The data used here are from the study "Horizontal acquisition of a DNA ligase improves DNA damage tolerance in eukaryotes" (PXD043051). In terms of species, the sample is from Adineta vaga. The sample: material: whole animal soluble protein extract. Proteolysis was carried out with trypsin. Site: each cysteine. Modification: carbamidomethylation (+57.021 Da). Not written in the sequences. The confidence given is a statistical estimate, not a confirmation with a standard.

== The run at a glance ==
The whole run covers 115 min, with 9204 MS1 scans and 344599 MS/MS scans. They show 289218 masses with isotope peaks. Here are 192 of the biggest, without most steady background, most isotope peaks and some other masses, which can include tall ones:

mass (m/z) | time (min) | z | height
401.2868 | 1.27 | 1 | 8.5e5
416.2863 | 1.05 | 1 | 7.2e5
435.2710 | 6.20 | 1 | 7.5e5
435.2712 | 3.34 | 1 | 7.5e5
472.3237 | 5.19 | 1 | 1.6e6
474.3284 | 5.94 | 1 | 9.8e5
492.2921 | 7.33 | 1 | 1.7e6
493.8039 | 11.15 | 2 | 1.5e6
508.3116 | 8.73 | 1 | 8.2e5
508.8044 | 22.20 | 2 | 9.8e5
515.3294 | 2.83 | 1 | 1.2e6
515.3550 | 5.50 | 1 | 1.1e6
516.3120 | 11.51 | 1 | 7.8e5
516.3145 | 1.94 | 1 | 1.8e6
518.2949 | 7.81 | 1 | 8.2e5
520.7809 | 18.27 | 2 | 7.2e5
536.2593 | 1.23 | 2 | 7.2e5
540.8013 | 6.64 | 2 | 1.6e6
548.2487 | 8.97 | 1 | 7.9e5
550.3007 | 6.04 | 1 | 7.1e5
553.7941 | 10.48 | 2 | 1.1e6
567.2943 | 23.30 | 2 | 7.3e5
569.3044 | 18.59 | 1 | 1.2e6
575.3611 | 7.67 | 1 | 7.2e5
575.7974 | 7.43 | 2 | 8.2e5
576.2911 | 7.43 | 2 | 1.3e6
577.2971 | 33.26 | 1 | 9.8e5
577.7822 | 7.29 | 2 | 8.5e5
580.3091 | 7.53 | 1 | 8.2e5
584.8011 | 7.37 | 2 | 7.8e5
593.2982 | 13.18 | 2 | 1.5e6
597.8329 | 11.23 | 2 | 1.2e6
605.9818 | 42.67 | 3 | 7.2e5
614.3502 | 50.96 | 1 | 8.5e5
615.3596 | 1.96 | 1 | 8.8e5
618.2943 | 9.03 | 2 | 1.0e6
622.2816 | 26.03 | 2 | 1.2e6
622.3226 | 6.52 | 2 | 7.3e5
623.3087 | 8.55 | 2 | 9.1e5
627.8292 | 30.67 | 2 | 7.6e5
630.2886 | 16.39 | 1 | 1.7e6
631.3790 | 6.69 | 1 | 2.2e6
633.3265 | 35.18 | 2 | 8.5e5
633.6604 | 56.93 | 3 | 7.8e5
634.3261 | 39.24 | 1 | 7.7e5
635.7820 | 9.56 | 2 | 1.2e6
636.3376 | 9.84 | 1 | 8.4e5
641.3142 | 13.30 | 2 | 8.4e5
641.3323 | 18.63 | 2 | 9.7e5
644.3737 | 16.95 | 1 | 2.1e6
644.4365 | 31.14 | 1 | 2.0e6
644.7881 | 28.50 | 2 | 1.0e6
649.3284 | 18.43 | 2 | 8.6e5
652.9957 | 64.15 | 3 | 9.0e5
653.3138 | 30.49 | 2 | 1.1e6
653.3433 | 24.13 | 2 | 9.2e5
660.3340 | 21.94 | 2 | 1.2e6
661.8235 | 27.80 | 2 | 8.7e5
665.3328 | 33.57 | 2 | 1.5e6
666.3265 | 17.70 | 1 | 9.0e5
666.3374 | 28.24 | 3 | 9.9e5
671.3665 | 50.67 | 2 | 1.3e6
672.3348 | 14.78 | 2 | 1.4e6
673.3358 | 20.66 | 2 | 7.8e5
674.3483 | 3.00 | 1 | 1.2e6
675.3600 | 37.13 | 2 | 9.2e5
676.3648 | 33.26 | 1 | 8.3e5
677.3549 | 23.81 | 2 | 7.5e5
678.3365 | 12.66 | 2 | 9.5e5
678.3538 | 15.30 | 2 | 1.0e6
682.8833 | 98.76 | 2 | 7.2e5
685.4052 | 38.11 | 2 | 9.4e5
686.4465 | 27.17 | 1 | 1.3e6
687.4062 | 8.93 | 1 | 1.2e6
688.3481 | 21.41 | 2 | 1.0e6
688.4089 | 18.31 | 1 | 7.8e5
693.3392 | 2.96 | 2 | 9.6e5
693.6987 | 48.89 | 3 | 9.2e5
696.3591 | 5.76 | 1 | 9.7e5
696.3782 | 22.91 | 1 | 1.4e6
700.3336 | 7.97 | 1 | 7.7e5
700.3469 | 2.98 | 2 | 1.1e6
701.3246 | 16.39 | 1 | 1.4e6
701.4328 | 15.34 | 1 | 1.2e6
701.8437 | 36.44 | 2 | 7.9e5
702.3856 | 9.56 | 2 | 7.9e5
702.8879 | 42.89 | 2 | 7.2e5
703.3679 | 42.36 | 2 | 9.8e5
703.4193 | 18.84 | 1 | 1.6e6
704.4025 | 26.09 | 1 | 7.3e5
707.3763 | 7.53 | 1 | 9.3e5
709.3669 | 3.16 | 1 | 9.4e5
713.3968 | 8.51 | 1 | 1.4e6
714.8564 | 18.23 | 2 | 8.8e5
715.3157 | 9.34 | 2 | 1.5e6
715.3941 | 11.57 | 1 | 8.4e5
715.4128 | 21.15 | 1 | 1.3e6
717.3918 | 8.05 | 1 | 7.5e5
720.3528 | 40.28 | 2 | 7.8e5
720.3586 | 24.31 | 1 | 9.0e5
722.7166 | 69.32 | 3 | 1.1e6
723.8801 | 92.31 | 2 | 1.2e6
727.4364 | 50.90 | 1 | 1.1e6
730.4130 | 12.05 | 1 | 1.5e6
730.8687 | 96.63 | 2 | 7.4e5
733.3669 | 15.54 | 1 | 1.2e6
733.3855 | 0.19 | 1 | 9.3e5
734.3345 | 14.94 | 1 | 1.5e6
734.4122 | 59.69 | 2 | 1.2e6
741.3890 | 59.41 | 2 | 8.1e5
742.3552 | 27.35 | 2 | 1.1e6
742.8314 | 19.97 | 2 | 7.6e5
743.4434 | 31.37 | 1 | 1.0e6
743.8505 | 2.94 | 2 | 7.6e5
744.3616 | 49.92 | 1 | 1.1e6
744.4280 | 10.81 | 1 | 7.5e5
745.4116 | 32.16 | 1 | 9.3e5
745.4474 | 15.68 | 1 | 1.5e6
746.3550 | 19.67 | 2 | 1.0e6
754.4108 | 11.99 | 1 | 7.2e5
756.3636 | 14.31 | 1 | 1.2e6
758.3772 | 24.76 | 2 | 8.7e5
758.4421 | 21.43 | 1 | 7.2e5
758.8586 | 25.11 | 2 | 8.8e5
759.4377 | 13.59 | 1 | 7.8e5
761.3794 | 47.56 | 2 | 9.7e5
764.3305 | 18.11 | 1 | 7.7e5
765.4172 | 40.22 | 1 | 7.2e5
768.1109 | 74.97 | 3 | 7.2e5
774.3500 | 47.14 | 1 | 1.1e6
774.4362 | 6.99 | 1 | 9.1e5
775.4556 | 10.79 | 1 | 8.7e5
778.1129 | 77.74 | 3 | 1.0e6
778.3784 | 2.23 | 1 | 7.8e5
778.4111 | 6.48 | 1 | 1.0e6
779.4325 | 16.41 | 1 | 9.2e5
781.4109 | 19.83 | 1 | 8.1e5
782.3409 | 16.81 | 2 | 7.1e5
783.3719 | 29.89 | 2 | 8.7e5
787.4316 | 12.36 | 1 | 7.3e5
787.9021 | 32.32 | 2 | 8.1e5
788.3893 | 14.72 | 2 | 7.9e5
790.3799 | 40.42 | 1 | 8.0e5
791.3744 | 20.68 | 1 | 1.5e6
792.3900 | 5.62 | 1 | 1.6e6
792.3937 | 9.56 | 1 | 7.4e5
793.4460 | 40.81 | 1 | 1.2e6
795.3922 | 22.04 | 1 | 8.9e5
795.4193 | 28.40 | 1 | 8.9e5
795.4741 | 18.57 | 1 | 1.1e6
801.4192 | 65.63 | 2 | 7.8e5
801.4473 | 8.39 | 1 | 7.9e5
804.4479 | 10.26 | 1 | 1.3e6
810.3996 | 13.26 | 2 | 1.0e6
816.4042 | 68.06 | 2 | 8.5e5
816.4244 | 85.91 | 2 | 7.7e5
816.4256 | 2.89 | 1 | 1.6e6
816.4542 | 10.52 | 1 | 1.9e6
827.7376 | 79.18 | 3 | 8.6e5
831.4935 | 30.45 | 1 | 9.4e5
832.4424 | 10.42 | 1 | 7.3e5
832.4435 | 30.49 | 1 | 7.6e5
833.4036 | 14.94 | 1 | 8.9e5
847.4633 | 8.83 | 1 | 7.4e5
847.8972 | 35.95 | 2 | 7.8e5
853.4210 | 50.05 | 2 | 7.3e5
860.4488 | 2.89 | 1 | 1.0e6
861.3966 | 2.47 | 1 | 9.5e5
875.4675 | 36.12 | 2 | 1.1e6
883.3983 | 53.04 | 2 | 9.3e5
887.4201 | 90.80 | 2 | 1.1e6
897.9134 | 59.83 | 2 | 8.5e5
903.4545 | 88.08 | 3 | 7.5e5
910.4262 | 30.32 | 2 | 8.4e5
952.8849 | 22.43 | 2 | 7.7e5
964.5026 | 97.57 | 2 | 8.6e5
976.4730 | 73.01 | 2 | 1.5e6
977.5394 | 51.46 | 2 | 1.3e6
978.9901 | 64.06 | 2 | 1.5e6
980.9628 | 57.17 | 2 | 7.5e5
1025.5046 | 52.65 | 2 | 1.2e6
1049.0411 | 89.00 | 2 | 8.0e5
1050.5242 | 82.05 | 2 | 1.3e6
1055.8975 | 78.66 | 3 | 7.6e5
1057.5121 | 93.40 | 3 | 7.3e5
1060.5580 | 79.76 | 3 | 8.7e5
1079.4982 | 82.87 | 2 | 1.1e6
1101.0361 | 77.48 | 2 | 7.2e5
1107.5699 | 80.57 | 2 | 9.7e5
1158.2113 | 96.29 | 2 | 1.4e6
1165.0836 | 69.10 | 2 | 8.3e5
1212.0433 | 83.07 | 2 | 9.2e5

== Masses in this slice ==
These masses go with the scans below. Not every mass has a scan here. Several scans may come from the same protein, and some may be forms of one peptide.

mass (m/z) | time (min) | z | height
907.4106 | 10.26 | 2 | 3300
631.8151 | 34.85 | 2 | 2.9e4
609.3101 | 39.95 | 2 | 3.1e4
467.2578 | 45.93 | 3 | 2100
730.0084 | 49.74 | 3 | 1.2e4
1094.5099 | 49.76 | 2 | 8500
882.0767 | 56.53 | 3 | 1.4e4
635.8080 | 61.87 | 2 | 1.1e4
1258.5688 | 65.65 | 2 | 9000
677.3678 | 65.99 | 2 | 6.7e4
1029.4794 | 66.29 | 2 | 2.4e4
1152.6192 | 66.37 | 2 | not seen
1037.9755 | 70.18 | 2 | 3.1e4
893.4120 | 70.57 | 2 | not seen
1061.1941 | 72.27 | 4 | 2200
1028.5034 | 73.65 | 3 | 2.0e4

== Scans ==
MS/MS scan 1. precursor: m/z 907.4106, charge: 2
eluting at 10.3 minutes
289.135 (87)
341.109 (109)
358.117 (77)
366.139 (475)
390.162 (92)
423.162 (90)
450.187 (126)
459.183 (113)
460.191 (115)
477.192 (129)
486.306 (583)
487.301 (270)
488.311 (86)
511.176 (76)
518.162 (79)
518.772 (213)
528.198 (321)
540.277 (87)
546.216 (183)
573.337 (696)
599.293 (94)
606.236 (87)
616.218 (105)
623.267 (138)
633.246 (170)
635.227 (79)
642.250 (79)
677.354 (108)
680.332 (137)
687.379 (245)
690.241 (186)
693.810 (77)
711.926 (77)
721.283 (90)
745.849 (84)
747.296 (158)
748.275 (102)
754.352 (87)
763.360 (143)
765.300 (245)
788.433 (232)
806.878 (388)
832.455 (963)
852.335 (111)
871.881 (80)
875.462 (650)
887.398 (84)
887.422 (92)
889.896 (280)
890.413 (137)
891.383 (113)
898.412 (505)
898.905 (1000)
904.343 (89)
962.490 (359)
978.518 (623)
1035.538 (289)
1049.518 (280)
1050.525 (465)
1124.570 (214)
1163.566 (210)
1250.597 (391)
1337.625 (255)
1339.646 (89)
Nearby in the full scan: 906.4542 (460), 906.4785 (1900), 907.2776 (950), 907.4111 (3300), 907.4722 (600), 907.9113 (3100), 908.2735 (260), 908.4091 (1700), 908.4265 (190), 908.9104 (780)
Peak identities: [(486.306, "y4"), (573.337, "y5 +S"), (687.379, "y6 +N"), (788.433, "y7 +T"), (875.462, "y8 +S"), (962.490, "y9 +S"), (1049.518, "y10 +S"), (1163.566, "y11 +N"), (1250.597, "y12 +S"), (1337.625, "y13 +S"), (763.360, "y15^2+ +ST"), (806.878, "y16^2+ +S"), (477.192, "b5"), (765.300, "b8 +SSN"), (852.335, "b9 +S"), (754.352, "y15-H2O^2+"), (459.183, "b5-H2O"), (546.216, "b6-H2O"), (633.246, "b7-H2O"), (747.296, "b8-H2O"), (748.275, "b8-NH3"), (898.412, "precursor-H2O^2+"), (898.905, "precursor-NH3^2+"), (390.162, "internal NSST")]
Best match: SNSSTSSNSSSTNSPLTR [99%]

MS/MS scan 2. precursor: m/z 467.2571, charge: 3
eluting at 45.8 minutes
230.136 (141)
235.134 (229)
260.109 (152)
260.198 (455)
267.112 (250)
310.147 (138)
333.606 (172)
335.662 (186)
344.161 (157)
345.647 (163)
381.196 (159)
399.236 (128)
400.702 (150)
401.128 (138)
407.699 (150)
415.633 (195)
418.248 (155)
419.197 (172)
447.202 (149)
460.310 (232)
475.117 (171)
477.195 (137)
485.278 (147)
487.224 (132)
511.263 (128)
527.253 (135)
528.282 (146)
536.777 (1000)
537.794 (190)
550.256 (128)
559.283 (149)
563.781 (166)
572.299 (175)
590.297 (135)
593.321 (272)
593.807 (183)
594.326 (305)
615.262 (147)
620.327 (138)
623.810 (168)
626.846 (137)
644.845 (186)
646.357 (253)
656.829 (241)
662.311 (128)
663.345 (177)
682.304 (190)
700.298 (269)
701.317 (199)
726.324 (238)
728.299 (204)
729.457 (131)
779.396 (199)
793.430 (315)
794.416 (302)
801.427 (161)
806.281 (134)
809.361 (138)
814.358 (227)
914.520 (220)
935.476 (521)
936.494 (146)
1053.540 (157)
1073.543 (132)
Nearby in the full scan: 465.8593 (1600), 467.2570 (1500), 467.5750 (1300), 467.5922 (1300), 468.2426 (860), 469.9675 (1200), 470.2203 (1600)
Peak identities: [(260.198, "y2 +LK"), (460.310, "y4 +LS"), (935.476, "y8"), (536.777, "y9^2+ +H"), (593.321, "y10^2+ +L"), (594.326, "b5"), (1053.540, "b9"), (663.345, "b6-H2O")]
Best match: LTLHESCVLSLK [99%]

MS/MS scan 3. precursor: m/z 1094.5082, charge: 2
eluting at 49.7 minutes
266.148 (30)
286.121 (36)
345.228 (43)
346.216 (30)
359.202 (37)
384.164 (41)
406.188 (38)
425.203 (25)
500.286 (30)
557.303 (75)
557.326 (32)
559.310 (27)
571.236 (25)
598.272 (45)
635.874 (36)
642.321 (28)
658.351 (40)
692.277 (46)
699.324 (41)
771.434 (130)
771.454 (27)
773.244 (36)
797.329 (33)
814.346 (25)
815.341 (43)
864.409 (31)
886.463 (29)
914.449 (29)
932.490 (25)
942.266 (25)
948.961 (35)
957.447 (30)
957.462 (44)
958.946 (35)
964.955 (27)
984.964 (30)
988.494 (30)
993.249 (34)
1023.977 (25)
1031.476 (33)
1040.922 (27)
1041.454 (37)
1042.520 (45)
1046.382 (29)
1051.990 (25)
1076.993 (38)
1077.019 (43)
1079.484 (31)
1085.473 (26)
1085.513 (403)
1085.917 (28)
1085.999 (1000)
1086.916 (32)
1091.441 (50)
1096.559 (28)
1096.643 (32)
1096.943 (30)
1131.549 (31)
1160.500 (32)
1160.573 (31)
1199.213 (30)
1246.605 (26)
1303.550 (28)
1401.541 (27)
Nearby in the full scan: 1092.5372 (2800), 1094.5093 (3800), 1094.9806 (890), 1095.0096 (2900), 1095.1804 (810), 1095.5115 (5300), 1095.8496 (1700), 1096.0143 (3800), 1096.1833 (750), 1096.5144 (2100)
Peak identities: [(345.228, "y3 +GLR"), (557.303, "y5 +PD"), (658.351, "y6 +T"), (771.434, "y7 +L"), (886.463, "y8 +D"), (1246.605, "y11 +SCI"), (864.409, "y16^2+"), (598.272, "b5"), (699.324, "b6 +T"), (814.346, "b7 +D"), (797.329, "b7-NH3"), (1085.513, "precursor-H2O^2+"), (1085.999, "precursor-NH3^2+")]
Best match: QFQGHTDGASCIDLTPDGLR [99%]

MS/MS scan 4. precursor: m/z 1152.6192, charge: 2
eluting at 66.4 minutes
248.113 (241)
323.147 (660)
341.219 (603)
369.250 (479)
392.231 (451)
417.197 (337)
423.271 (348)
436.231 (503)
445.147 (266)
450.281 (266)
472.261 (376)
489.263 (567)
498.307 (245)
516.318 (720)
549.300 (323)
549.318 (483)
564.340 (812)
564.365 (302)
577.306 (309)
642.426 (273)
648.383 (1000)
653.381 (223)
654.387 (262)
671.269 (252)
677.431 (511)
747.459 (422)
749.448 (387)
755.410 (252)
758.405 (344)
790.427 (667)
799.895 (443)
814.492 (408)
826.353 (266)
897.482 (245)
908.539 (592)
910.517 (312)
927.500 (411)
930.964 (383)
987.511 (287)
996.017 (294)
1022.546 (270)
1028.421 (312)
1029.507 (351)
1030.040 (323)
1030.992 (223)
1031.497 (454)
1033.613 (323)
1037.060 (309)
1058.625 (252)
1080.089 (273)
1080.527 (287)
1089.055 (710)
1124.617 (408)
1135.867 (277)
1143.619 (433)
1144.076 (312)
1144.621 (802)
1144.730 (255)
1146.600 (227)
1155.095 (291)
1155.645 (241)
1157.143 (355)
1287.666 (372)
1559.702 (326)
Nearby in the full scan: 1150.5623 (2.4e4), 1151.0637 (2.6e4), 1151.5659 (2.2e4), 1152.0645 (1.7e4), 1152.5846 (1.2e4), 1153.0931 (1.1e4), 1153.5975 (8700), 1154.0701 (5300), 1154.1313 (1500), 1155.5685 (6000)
Peak identities: [(489.263, "y4"), (790.427, "y7 +TIS"), (927.500, "y17^2+"), (996.017, "y18^2+ +H"), (564.340, "b5"), (677.431, "b6 +I"), (814.492, "b7 +H"), (1022.546, "b19^2+"), (987.511, "y18-NH3^2+"), (1143.619, "precursor-H2O^2+")]
Best match: ILSHLIHGDVVCAVTISDLNK [90%]

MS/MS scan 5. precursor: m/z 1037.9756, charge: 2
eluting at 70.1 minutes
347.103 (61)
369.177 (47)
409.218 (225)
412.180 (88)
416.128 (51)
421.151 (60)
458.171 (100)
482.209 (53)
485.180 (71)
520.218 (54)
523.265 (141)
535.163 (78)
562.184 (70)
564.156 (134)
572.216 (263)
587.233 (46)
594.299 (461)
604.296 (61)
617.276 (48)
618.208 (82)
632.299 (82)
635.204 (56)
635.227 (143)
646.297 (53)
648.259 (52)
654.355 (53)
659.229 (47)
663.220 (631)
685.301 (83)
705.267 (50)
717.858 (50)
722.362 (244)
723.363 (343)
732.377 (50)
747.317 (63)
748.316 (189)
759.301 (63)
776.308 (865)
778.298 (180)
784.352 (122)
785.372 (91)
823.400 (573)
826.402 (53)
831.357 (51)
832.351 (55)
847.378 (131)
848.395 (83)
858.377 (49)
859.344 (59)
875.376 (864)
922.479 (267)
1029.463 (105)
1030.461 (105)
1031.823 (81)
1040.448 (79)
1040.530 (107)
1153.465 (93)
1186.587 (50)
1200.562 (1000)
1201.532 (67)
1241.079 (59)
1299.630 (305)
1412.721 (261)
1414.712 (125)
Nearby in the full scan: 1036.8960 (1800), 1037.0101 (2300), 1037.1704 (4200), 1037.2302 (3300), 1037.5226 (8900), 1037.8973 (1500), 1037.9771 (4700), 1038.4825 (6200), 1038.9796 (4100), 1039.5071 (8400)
Peak identities: [(409.218, "y3 +SFR"), (523.265, "y4 +N"), (594.299, "y5 +A"), (722.362, "y6 +Q"), (823.400, "y7 +T"), (922.479, "y8 +V"), (1200.562, "y10 +YD"), (1299.630, "y11 +V"), (1412.721, "y12 +L"), (564.156, "b5"), (663.220, "b6 +V"), (776.308, "b7 +L"), (875.376, "b8 +V"), (1153.465, "b10 +YD"), (635.227, "a6"), (748.316, "a7"), (847.378, "a8"), (1029.463, "precursor-NH3^2+"), (347.103, "internal ADC"), (535.163, "internal DCCV")]
Best match: GADCCVLVYDVTQANSFR [99%]

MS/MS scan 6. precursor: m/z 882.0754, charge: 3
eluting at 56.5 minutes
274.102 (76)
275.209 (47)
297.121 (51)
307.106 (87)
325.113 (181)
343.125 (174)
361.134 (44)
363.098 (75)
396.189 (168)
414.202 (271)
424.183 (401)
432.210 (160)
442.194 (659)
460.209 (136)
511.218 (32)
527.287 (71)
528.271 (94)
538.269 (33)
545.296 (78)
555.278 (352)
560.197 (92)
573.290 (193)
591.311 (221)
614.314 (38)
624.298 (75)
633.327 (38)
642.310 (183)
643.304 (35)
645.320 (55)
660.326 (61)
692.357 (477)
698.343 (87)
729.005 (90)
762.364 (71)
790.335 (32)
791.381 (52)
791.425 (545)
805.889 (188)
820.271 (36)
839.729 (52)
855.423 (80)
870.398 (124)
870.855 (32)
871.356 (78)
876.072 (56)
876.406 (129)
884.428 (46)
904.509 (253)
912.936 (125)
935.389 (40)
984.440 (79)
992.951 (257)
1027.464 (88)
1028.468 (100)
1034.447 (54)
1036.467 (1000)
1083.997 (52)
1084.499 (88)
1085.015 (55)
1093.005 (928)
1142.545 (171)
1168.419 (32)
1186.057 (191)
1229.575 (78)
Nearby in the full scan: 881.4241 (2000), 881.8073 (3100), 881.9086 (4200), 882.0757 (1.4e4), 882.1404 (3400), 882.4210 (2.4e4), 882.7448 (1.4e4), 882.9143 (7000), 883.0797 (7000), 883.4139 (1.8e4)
Peak identities: [(275.209, "y2 +KK"), (591.311, "y6"), (692.357, "y7 +T"), (791.425, "y8 +V"), (904.509, "y9 +I"), (698.343, "y13^2+"), (762.364, "y14^2+ +Q"), (805.889, "y15^2+ +S"), (855.423, "y16^2+ +V"), (912.936, "y17^2+ +D"), (992.951, "y18^2+ +C"), (1036.467, "y19^2+ +S"), (1093.005, "y20^2+ +L"), (1142.545, "y21^2+ +V"), (1186.057, "y22^2+ +S"), (1229.575, "y23^2+ +S"), (274.102, "b3 +EGS"), (361.134, "b4 +S"), (460.209, "b5 +V"), (573.290, "b6 +L"), (660.326, "b7 +S"), (935.389, "b9 +CD"), (1034.447, "b10 +V"), (984.440, "y18-NH3^2+"), (1027.464, "y19-H2O^2+"), (1083.997, "y20-H2O^2+"), (1084.499, "y20-NH3^2+"), (343.125, "b4-H2O"), (442.194, "b5-H2O"), (555.278, "b6-H2O"), (642.310, "b7-H2O"), (432.210, "a5"), (545.296, "a6"), (876.072, "precursor-H2O^3+"), (876.406, "precursor-NH3^3+"), (363.098, "internal SCD")]
Best match: EGSSVLSCDVSQDDNFIVTGSGDKK [99%]

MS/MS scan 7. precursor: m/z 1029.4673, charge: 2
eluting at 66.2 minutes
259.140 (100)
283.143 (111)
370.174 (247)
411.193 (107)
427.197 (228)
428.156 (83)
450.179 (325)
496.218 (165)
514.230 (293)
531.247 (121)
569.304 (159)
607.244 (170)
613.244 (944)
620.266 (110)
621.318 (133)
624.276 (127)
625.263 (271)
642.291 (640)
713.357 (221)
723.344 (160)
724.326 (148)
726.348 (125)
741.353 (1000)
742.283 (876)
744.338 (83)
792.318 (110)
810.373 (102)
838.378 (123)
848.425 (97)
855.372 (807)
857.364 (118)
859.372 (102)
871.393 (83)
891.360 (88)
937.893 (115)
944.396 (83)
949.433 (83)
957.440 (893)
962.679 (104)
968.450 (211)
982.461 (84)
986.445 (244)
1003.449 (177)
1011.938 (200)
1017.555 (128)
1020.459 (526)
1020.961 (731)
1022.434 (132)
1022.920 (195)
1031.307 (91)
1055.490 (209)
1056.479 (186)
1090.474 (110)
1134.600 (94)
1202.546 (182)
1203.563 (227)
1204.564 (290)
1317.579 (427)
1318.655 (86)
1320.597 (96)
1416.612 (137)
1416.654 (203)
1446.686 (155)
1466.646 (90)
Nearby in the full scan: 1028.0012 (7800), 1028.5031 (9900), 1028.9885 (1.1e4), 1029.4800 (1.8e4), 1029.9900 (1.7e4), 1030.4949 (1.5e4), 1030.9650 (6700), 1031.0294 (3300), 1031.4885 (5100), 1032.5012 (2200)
Peak identities: [(450.179, "y3 +CDR"), (613.244, "y4 +Y"), (742.283, "y5 +E"), (855.372, "y6 +I"), (968.450, "y7 +I"), (1055.490, "y8 +S"), (1202.546, "y9 +F"), (1317.579, "y10 +D"), (1416.654, "y11 +V"), (957.440, "y16^2+"), (370.174, "b4"), (427.197, "b5 +G"), (514.230, "b6 +S"), (642.291, "b7 +Q"), (741.353, "b8 +V"), (1003.449, "b10 +DF"), (1090.474, "b11 +S"), (1203.563, "b12 +I"), (496.218, "b6-H2O"), (624.276, "b7-H2O"), (625.263, "b7-NH3"), (723.344, "b8-H2O"), (724.326, "b8-NH3"), (838.378, "b9-H2O"), (713.357, "a8"), (1020.459, "precursor-H2O^2+"), (1020.961, "precursor-NH3^2+"), (283.143, "internal GPQ"), (1204.564, "b12 isotope")]
Best match: SGPQGSQVDFSIIEYCDR [99%]

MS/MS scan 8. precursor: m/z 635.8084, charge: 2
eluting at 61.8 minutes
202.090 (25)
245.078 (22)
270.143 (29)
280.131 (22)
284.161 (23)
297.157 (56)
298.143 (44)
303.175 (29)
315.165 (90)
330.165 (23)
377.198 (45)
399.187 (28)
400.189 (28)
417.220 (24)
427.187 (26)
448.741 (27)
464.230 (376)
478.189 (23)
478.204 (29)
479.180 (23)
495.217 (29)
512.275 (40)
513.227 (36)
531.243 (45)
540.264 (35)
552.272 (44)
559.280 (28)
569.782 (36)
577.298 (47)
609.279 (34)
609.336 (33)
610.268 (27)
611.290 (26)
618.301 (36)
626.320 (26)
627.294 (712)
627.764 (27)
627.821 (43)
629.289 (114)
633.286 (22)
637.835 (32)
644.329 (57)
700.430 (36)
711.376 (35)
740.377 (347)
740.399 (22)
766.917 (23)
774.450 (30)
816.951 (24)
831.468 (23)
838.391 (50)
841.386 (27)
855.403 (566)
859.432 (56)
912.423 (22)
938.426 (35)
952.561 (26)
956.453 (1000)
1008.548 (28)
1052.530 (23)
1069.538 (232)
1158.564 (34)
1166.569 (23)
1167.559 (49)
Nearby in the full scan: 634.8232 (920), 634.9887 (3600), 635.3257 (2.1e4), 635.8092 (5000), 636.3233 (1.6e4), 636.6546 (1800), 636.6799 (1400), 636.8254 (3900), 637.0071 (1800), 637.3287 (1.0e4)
Peak identities: [(377.198, "y3 +AMR"), (464.230, "y4 +S"), (627.294, "y5 +Y"), (740.377, "y6 +L"), (855.403, "y7 +D"), (956.453, "y8 +T"), (1069.538, "y9 +L"), (315.165, "b3 +NSL"), (531.243, "b5 +TD"), (644.329, "b6 +L"), (609.279, "y5-H2O"), (610.268, "y5-NH3"), (569.782, "y10-H2O^2+"), (297.157, "b3-H2O"), (298.143, "b3-NH3"), (399.187, "b4-NH3"), (513.227, "b5-H2O"), (626.320, "b6-H2O"), (330.165, "internal LTD")]
Best match: NSLTDLYSAMR [99%]

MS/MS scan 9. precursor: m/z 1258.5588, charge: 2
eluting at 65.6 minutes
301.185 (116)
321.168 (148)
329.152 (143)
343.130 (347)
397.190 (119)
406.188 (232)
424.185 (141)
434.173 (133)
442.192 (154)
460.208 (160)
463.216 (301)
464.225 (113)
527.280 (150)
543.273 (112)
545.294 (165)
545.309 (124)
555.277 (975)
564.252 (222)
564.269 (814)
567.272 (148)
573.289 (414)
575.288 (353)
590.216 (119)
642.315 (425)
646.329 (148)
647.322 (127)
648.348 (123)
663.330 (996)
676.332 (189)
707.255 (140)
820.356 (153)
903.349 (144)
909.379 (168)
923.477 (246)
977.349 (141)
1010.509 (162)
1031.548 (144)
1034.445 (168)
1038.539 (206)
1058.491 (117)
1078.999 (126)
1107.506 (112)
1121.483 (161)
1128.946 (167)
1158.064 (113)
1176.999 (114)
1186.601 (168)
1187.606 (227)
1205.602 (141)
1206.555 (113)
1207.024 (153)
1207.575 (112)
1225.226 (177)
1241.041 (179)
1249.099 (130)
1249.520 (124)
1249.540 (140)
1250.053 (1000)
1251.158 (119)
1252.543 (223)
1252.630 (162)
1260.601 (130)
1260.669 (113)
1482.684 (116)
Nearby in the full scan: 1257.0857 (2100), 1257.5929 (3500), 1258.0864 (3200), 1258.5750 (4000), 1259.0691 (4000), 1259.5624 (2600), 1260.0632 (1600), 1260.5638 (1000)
Compared with scan 6, the neutral mass is about 128.10 Da lighter. Shared peaks include that scan's b5, b6 and b10. Moved by the same mass: scan 6's y6 to 463.216 (y5 here), y7 to 564.269 (y6 here), y8 to 663.330 (y7 here).
Peak identities: [(406.188, "y4"), (463.216, "y5 +G"), (564.269, "y6 +T"), (663.330, "y7 +V"), (923.477, "y9 +FI"), (1482.684, "y14"), (460.208, "b5"), (573.289, "b6 +L"), (820.356, "b8 +SC"), (1034.445, "b10 +DV"), (1121.483, "b11 +S"), (1249.540, "b12 +Q"), (343.130, "b4-H2O"), (442.192, "b5-H2O"), (555.277, "b6-H2O"), (642.315, "b7-H2O"), (545.294, "a6"), (1250.053, "precursor-NH3^2+")]
Best match: EGSSVLSCDVSQDDNFIVTGSGDK [90%]

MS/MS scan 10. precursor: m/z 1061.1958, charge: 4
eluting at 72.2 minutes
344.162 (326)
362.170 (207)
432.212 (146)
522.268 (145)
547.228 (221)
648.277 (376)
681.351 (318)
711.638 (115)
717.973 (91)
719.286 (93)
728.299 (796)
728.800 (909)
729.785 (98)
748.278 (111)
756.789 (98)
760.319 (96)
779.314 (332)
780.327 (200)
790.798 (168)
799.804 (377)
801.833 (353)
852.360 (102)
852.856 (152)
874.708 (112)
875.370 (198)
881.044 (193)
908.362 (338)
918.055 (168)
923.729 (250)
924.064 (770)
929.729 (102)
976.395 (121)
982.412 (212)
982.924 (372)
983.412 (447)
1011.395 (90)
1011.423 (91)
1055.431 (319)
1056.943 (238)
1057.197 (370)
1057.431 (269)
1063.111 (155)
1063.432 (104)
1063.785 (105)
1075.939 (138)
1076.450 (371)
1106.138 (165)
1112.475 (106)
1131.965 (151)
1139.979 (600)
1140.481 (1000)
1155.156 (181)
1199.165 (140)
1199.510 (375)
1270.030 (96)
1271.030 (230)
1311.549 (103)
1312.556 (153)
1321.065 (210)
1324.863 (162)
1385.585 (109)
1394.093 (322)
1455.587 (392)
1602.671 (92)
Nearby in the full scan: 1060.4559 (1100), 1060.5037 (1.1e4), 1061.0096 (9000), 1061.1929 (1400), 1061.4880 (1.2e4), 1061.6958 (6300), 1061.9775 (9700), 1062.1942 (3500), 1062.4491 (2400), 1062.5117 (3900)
Peak identities: no ion series assigned
Best match: no peptide assigned

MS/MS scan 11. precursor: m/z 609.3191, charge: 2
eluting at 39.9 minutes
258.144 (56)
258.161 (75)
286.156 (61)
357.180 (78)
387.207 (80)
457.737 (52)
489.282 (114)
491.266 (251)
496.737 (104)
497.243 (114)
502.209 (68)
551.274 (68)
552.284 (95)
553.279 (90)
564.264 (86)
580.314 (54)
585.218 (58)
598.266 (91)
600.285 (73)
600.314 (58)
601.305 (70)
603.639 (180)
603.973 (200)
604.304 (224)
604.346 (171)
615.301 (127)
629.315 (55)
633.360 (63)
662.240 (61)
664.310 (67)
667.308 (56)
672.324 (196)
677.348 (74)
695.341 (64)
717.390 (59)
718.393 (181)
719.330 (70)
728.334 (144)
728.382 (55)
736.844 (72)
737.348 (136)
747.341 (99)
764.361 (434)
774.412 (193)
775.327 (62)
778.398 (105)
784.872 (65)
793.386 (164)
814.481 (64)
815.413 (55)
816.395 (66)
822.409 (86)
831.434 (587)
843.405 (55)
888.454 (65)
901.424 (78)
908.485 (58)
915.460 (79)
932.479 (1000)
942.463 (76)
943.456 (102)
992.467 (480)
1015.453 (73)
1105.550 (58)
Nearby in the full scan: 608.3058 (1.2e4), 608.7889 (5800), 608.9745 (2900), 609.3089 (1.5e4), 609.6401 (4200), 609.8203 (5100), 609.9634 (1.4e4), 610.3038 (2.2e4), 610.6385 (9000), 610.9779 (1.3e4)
Peak identities: [(489.282, "y4"), (604.304, "y5 +D"), (717.390, "y6 +L"), (774.412, "y7 +G"), (831.434, "y8 +G"), (932.479, "y9 +T"), (286.156, "b2 +VW"), (387.207, "b3 +T"), (843.405, "b8"), (915.460, "y9-NH3"), (457.737, "y9-H2O^2+"), (551.274, "y10-NH3^2+"), (258.161, "a2"), (600.314, "precursor-H2O^2+")]
Best match: VWTGGLDNTVR [99%]
Probably mixed in: LLCNNICLAK [z=2] - y4 491.266, y5 604.346, y6 718.393, b6 728.382, y8 992.467, y9 1105.550

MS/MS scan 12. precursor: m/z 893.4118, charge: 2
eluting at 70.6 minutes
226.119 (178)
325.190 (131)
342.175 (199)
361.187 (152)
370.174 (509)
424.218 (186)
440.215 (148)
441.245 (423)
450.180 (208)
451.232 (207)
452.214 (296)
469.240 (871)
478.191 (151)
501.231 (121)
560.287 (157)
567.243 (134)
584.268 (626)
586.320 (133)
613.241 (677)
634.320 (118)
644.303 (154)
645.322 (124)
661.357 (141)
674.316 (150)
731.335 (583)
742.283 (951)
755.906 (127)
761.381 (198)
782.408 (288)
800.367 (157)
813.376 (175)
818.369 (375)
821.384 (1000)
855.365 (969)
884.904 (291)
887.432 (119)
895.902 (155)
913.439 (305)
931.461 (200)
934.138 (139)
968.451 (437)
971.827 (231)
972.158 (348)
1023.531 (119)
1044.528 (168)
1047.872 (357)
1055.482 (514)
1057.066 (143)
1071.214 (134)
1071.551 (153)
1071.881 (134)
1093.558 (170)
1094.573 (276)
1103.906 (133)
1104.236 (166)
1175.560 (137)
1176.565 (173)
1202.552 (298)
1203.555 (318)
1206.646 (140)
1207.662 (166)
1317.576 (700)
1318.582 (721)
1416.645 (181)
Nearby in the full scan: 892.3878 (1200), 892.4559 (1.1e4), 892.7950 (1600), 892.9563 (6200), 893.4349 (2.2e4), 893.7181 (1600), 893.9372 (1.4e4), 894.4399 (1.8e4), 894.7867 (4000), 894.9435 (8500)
Peak identities: [(450.180, "y3 +CDR"), (613.241, "y4 +Y"), (742.283, "y5 +E"), (855.365, "y6 +I"), (968.451, "y7 +I"), (1055.482, "y8 +S"), (1202.552, "y9 +F"), (1317.576, "y10 +D"), (1416.645, "y11 +V"), (821.384, "y13^2+ +PQ"), (370.174, "b4"), (469.240, "b5 +V"), (584.268, "b6 +D"), (731.335, "b7 +F"), (818.369, "b8 +S"), (931.461, "b9 +I"), (1044.528, "b10 +I"), (451.232, "b5-H2O"), (452.214, "b5-NH3"), (567.243, "b6-NH3"), (913.439, "b9-H2O"), (342.175, "a4"), (441.245, "a5"), (884.904, "precursor-NH3^2+"), (226.119, "internal PQ"), (440.215, "internal PQVD"), (674.316, "internal PQVDFS"), (1203.555, "y9 isotope"), (1318.582, "y10 isotope")]
Best match: SGPQVDFSIIEYCDR [99%]

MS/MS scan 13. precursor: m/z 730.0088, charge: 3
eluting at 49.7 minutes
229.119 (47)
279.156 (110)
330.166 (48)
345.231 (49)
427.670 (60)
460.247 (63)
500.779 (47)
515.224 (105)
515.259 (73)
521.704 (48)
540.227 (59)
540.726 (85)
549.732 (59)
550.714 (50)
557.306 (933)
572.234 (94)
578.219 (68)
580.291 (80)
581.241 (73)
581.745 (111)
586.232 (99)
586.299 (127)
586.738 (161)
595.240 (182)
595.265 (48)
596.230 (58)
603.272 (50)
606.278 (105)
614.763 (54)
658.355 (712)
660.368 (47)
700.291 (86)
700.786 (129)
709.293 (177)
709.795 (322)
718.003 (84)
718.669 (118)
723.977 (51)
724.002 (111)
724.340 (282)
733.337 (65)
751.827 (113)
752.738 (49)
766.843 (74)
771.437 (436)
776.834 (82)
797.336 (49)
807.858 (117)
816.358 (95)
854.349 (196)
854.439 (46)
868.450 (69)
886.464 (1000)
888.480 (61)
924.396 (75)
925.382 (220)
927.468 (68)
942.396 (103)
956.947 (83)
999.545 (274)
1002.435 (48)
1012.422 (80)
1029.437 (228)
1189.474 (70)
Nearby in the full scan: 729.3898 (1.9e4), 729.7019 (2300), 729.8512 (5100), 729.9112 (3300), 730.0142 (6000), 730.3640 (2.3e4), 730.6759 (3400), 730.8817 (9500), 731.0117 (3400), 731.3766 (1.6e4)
Same neutral mass as scan 3, at another charge and at about the same time. Recurring here: that scan's y3, y5, y6, y7 and y8.
Peak identities: [(345.231, "y3 +GLR"), (460.247, "y4 +D"), (557.306, "y5 +P"), (279.156, "y5^2+"), (658.355, "y6 +T"), (771.437, "y7 +L"), (886.464, "y8 +D"), (999.545, "y9 +I"), (580.291, "y10^2+ +C"), (956.947, "y18^2+"), (942.396, "b9"), (1029.437, "b10 +S"), (515.224, "b10^2+"), (1189.474, "b11 +C"), (595.240, "b11^2+"), (709.293, "b13^2+ +ID"), (816.358, "b15^2+ +LT"), (868.450, "y8-H2O"), (581.241, "b5-NH3"), (854.349, "b8-NH3"), (427.670, "b8-NH3^2+"), (924.396, "b9-H2O"), (925.382, "b9-NH3"), (1012.422, "b10-NH3"), (586.232, "b11-H2O^2+"), (700.291, "b13-H2O^2+"), (700.786, "b13-NH3^2+"), (807.858, "b15-NH3^2+"), (724.002, "precursor-H2O^3+"), (724.340, "precursor-NH3^3+"), (229.119, "internal ID"), (330.166, "internal DLT")]
Best match: QFQGHTDGASCIDLTPDGLR [99%]

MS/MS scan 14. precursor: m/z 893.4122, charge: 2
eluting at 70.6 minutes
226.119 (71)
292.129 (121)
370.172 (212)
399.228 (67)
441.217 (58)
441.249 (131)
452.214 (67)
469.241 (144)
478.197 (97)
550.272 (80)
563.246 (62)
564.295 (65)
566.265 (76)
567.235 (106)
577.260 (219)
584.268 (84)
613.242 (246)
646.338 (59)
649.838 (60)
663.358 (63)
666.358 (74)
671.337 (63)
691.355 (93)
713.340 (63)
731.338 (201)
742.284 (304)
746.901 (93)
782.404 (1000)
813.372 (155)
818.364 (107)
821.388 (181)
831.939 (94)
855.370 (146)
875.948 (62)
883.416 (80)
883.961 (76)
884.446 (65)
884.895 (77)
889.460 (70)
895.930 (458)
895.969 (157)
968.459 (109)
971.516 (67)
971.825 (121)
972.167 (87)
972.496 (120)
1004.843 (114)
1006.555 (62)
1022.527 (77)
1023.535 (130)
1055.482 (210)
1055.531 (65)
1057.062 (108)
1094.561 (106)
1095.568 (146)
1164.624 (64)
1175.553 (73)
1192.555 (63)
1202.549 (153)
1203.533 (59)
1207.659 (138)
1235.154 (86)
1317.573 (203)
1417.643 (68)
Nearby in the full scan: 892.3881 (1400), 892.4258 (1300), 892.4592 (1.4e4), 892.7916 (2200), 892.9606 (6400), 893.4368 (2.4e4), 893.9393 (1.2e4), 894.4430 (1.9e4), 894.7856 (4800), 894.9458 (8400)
Same precursor as scan 12 and at about the same time. The peaks in common include that scan's y4, y5, y6, y7, y8, y9, y10 and y13^2+.
Peak identities: [(613.242, "y4"), (742.284, "y5 +E"), (855.370, "y6 +I"), (968.459, "y7 +I"), (1055.482, "y8 +S"), (1202.549, "y9 +F"), (1317.573, "y10 +D"), (821.388, "y13^2+ +PQV"), (370.172, "b4"), (469.241, "b5 +V"), (584.268, "b6 +D"), (731.338, "b7 +F"), (818.364, "b8 +S"), (452.214, "b5-NH3"), (566.265, "b6-H2O"), (567.235, "b6-NH3"), (441.249, "a5"), (884.895, "precursor-NH3^2+")]
Best match: SGPQVDFSIIEYCDR [99%]

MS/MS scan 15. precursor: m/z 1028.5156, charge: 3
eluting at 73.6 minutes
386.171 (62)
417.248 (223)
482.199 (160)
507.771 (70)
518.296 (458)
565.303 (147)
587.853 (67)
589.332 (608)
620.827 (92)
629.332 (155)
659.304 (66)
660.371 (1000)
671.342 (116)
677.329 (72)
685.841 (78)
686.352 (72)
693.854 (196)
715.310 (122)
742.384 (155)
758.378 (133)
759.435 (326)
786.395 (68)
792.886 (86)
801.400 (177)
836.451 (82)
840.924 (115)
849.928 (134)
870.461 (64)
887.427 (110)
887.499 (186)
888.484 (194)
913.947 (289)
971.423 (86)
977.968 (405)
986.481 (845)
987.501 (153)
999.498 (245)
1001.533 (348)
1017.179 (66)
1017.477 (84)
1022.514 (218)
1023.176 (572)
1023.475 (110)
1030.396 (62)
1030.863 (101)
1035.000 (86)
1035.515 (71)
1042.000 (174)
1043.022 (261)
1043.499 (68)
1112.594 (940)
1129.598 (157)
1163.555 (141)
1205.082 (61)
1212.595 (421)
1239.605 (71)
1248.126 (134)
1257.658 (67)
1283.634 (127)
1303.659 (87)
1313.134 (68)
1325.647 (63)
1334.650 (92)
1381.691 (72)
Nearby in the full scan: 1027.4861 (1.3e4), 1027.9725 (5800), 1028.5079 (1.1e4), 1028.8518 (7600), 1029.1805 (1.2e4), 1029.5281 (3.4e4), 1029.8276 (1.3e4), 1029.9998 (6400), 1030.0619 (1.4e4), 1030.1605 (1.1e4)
Peak identities: [(417.248, "y3 +LER"), (518.296, "y4 +T"), (589.332, "y5 +A"), (660.371, "y6 +A"), (759.435, "y7 +V"), (887.499, "y8 +Q"), (1001.533, "y9 +N"), (1129.598, "y10 +Q"), (565.303, "y10^2+"), (1257.658, "y11 +Q"), (629.332, "y11^2+"), (693.854, "y12^2+ +E"), (801.400, "y14^2+ +SQ"), (986.481, "y17^2+ +PCL"), (1043.022, "y18^2+ +L"), (758.378, "b6"), (999.498, "b8 +QI"), (1112.594, "b9 +L"), (913.947, "b15^2+"), (977.968, "b16^2+ +Q"), (1042.000, "b17^2+ +Q"), (1212.595, "b20^2+ +NQV"), (1248.126, "b21^2+ +A"), (1283.634, "b22^2+ +A"), (870.461, "y8-NH3"), (620.827, "y11-NH3^2+"), (792.886, "y14-NH3^2+"), (840.924, "b14-NH3^2+"), (1239.605, "b21-NH3^2+"), (1325.647, "b23-NH3^2+"), (1381.691, "b24-H2O^2+"), (1022.514, "precursor-H2O^3+"), (715.310, "internal PCLSQE")]
Best match: YLAICHQILPCLSQEQQNQVAATLER [98%]

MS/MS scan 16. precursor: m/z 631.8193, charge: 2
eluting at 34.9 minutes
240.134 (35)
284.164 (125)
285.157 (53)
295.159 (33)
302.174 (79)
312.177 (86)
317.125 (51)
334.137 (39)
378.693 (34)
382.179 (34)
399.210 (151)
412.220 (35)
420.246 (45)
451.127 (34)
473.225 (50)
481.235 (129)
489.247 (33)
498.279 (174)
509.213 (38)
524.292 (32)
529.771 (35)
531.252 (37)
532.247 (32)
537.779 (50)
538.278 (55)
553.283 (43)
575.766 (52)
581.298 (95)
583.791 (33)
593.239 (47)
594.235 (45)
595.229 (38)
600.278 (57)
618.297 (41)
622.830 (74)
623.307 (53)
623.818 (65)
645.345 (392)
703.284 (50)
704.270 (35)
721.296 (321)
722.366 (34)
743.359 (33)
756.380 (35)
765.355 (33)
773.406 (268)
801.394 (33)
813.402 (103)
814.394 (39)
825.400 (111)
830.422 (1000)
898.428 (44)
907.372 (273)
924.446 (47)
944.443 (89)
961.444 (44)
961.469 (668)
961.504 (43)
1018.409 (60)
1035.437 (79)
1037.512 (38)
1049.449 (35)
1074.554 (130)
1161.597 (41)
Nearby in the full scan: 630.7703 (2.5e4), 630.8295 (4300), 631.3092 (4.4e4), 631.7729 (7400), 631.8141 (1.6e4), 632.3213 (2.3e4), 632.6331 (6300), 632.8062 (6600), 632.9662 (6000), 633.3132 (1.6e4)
Peak identities: [(312.177, "y2 +HR"), (399.210, "y3 +S"), (498.279, "y4 +V"), (645.345, "y5 +F"), (773.406, "y6 +Q"), (830.422, "y7 +G"), (961.469, "y8 +M"), (481.235, "y8^2+"), (1074.554, "y9 +L"), (537.779, "y9^2+"), (1161.597, "y10 +S"), (581.298, "y10^2+"), (302.174, "b3 +TSL"), (618.297, "b6 +MGQ"), (765.355, "b7 +F"), (382.179, "y3-NH3"), (756.380, "y6-NH3"), (378.693, "y6-NH3^2+"), (813.402, "y7-NH3"), (944.443, "y8-NH3"), (284.164, "b3-H2O"), (600.278, "b6-H2O"), (623.307, "precursor-NH3^2+"), (538.278, "y9^2+ isotope")]
Best match: TSLMGQFVSHR [99%]

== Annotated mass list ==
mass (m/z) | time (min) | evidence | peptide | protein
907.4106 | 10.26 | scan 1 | SNSSTSSNSSSTNSPLTR | a variant or close relative of Groucho/TLE N-terminal Q-rich domain-containing protein (A0A813QKM1)
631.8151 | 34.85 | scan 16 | TSLMGQFVSHR | Groucho/TLE N-terminal Q-rich domain-containing protein (A0A813QKM1)
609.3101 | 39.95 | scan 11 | VWTGGLDNTVR | Groucho/TLE N-terminal Q-rich domain-containing protein (A0A813QKM1)
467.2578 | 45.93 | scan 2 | LTLHESCVLSLK | Groucho/TLE N-terminal Q-rich domain-containing protein (A0A813QKM1)
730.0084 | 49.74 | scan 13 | QFQGHTDGASCIDLTPDGLR | Groucho/TLE N-terminal Q-rich domain-containing protein (A0A813QKM1)
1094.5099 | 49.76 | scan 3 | QFQGHTDGASCIDLTPDGLR | Groucho/TLE N-terminal Q-rich domain-containing protein (A0A813QKM1)
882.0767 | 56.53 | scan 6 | EGSSVLSCDVSQDDNFIVTGSGDKK | Groucho/TLE N-terminal Q-rich domain-containing protein (A0A813QKM1)
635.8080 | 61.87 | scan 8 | NSLTDLYSAMR | Groucho/TLE N-terminal Q-rich domain-containing protein (A0A813QKM1)
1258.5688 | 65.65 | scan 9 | EGSSVLSCDVSQDDNFIVTGSGDK | Groucho/TLE N-terminal Q-rich domain-containing protein (A0A813QKM1)
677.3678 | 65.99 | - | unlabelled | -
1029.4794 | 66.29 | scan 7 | SGPQGSQVDFSIIEYCDR | a variant or close relative of Groucho/TLE N-terminal Q-rich domain-containing protein (A0A813QKM1)
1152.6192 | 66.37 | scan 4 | ILSHLIHGDVVCAVTISDLNK | Groucho/TLE N-terminal Q-rich domain-containing protein (A0A813QKM1)
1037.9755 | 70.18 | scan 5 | GADCCVLVYDVTQANSFR | Groucho/TLE N-terminal Q-rich domain-containing protein (A0A813QKM1)
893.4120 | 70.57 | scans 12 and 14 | SGPQVDFSIIEYCDR | a variant or close relative of Groucho/TLE N-terminal Q-rich domain-containing protein (A0A813QKM1)
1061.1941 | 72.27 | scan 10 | unlabelled | -
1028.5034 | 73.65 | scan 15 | YLAICHQILPCLSQEQQNQVAATLER | Groucho/TLE N-terminal Q-rich domain-containing protein (A0A813QKM1)

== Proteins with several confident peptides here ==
- Scans 1, 2, 3, 4, 5, 6, 7, 8, 9, 11, 12, 13, 14, 15 and 16: 13 peptides of Groucho/TLE N-terminal Q-rich domain-containing protein (EDS130_LOCUS3167, A0A813QKM1, Adineta ricciae) or of its close relatives.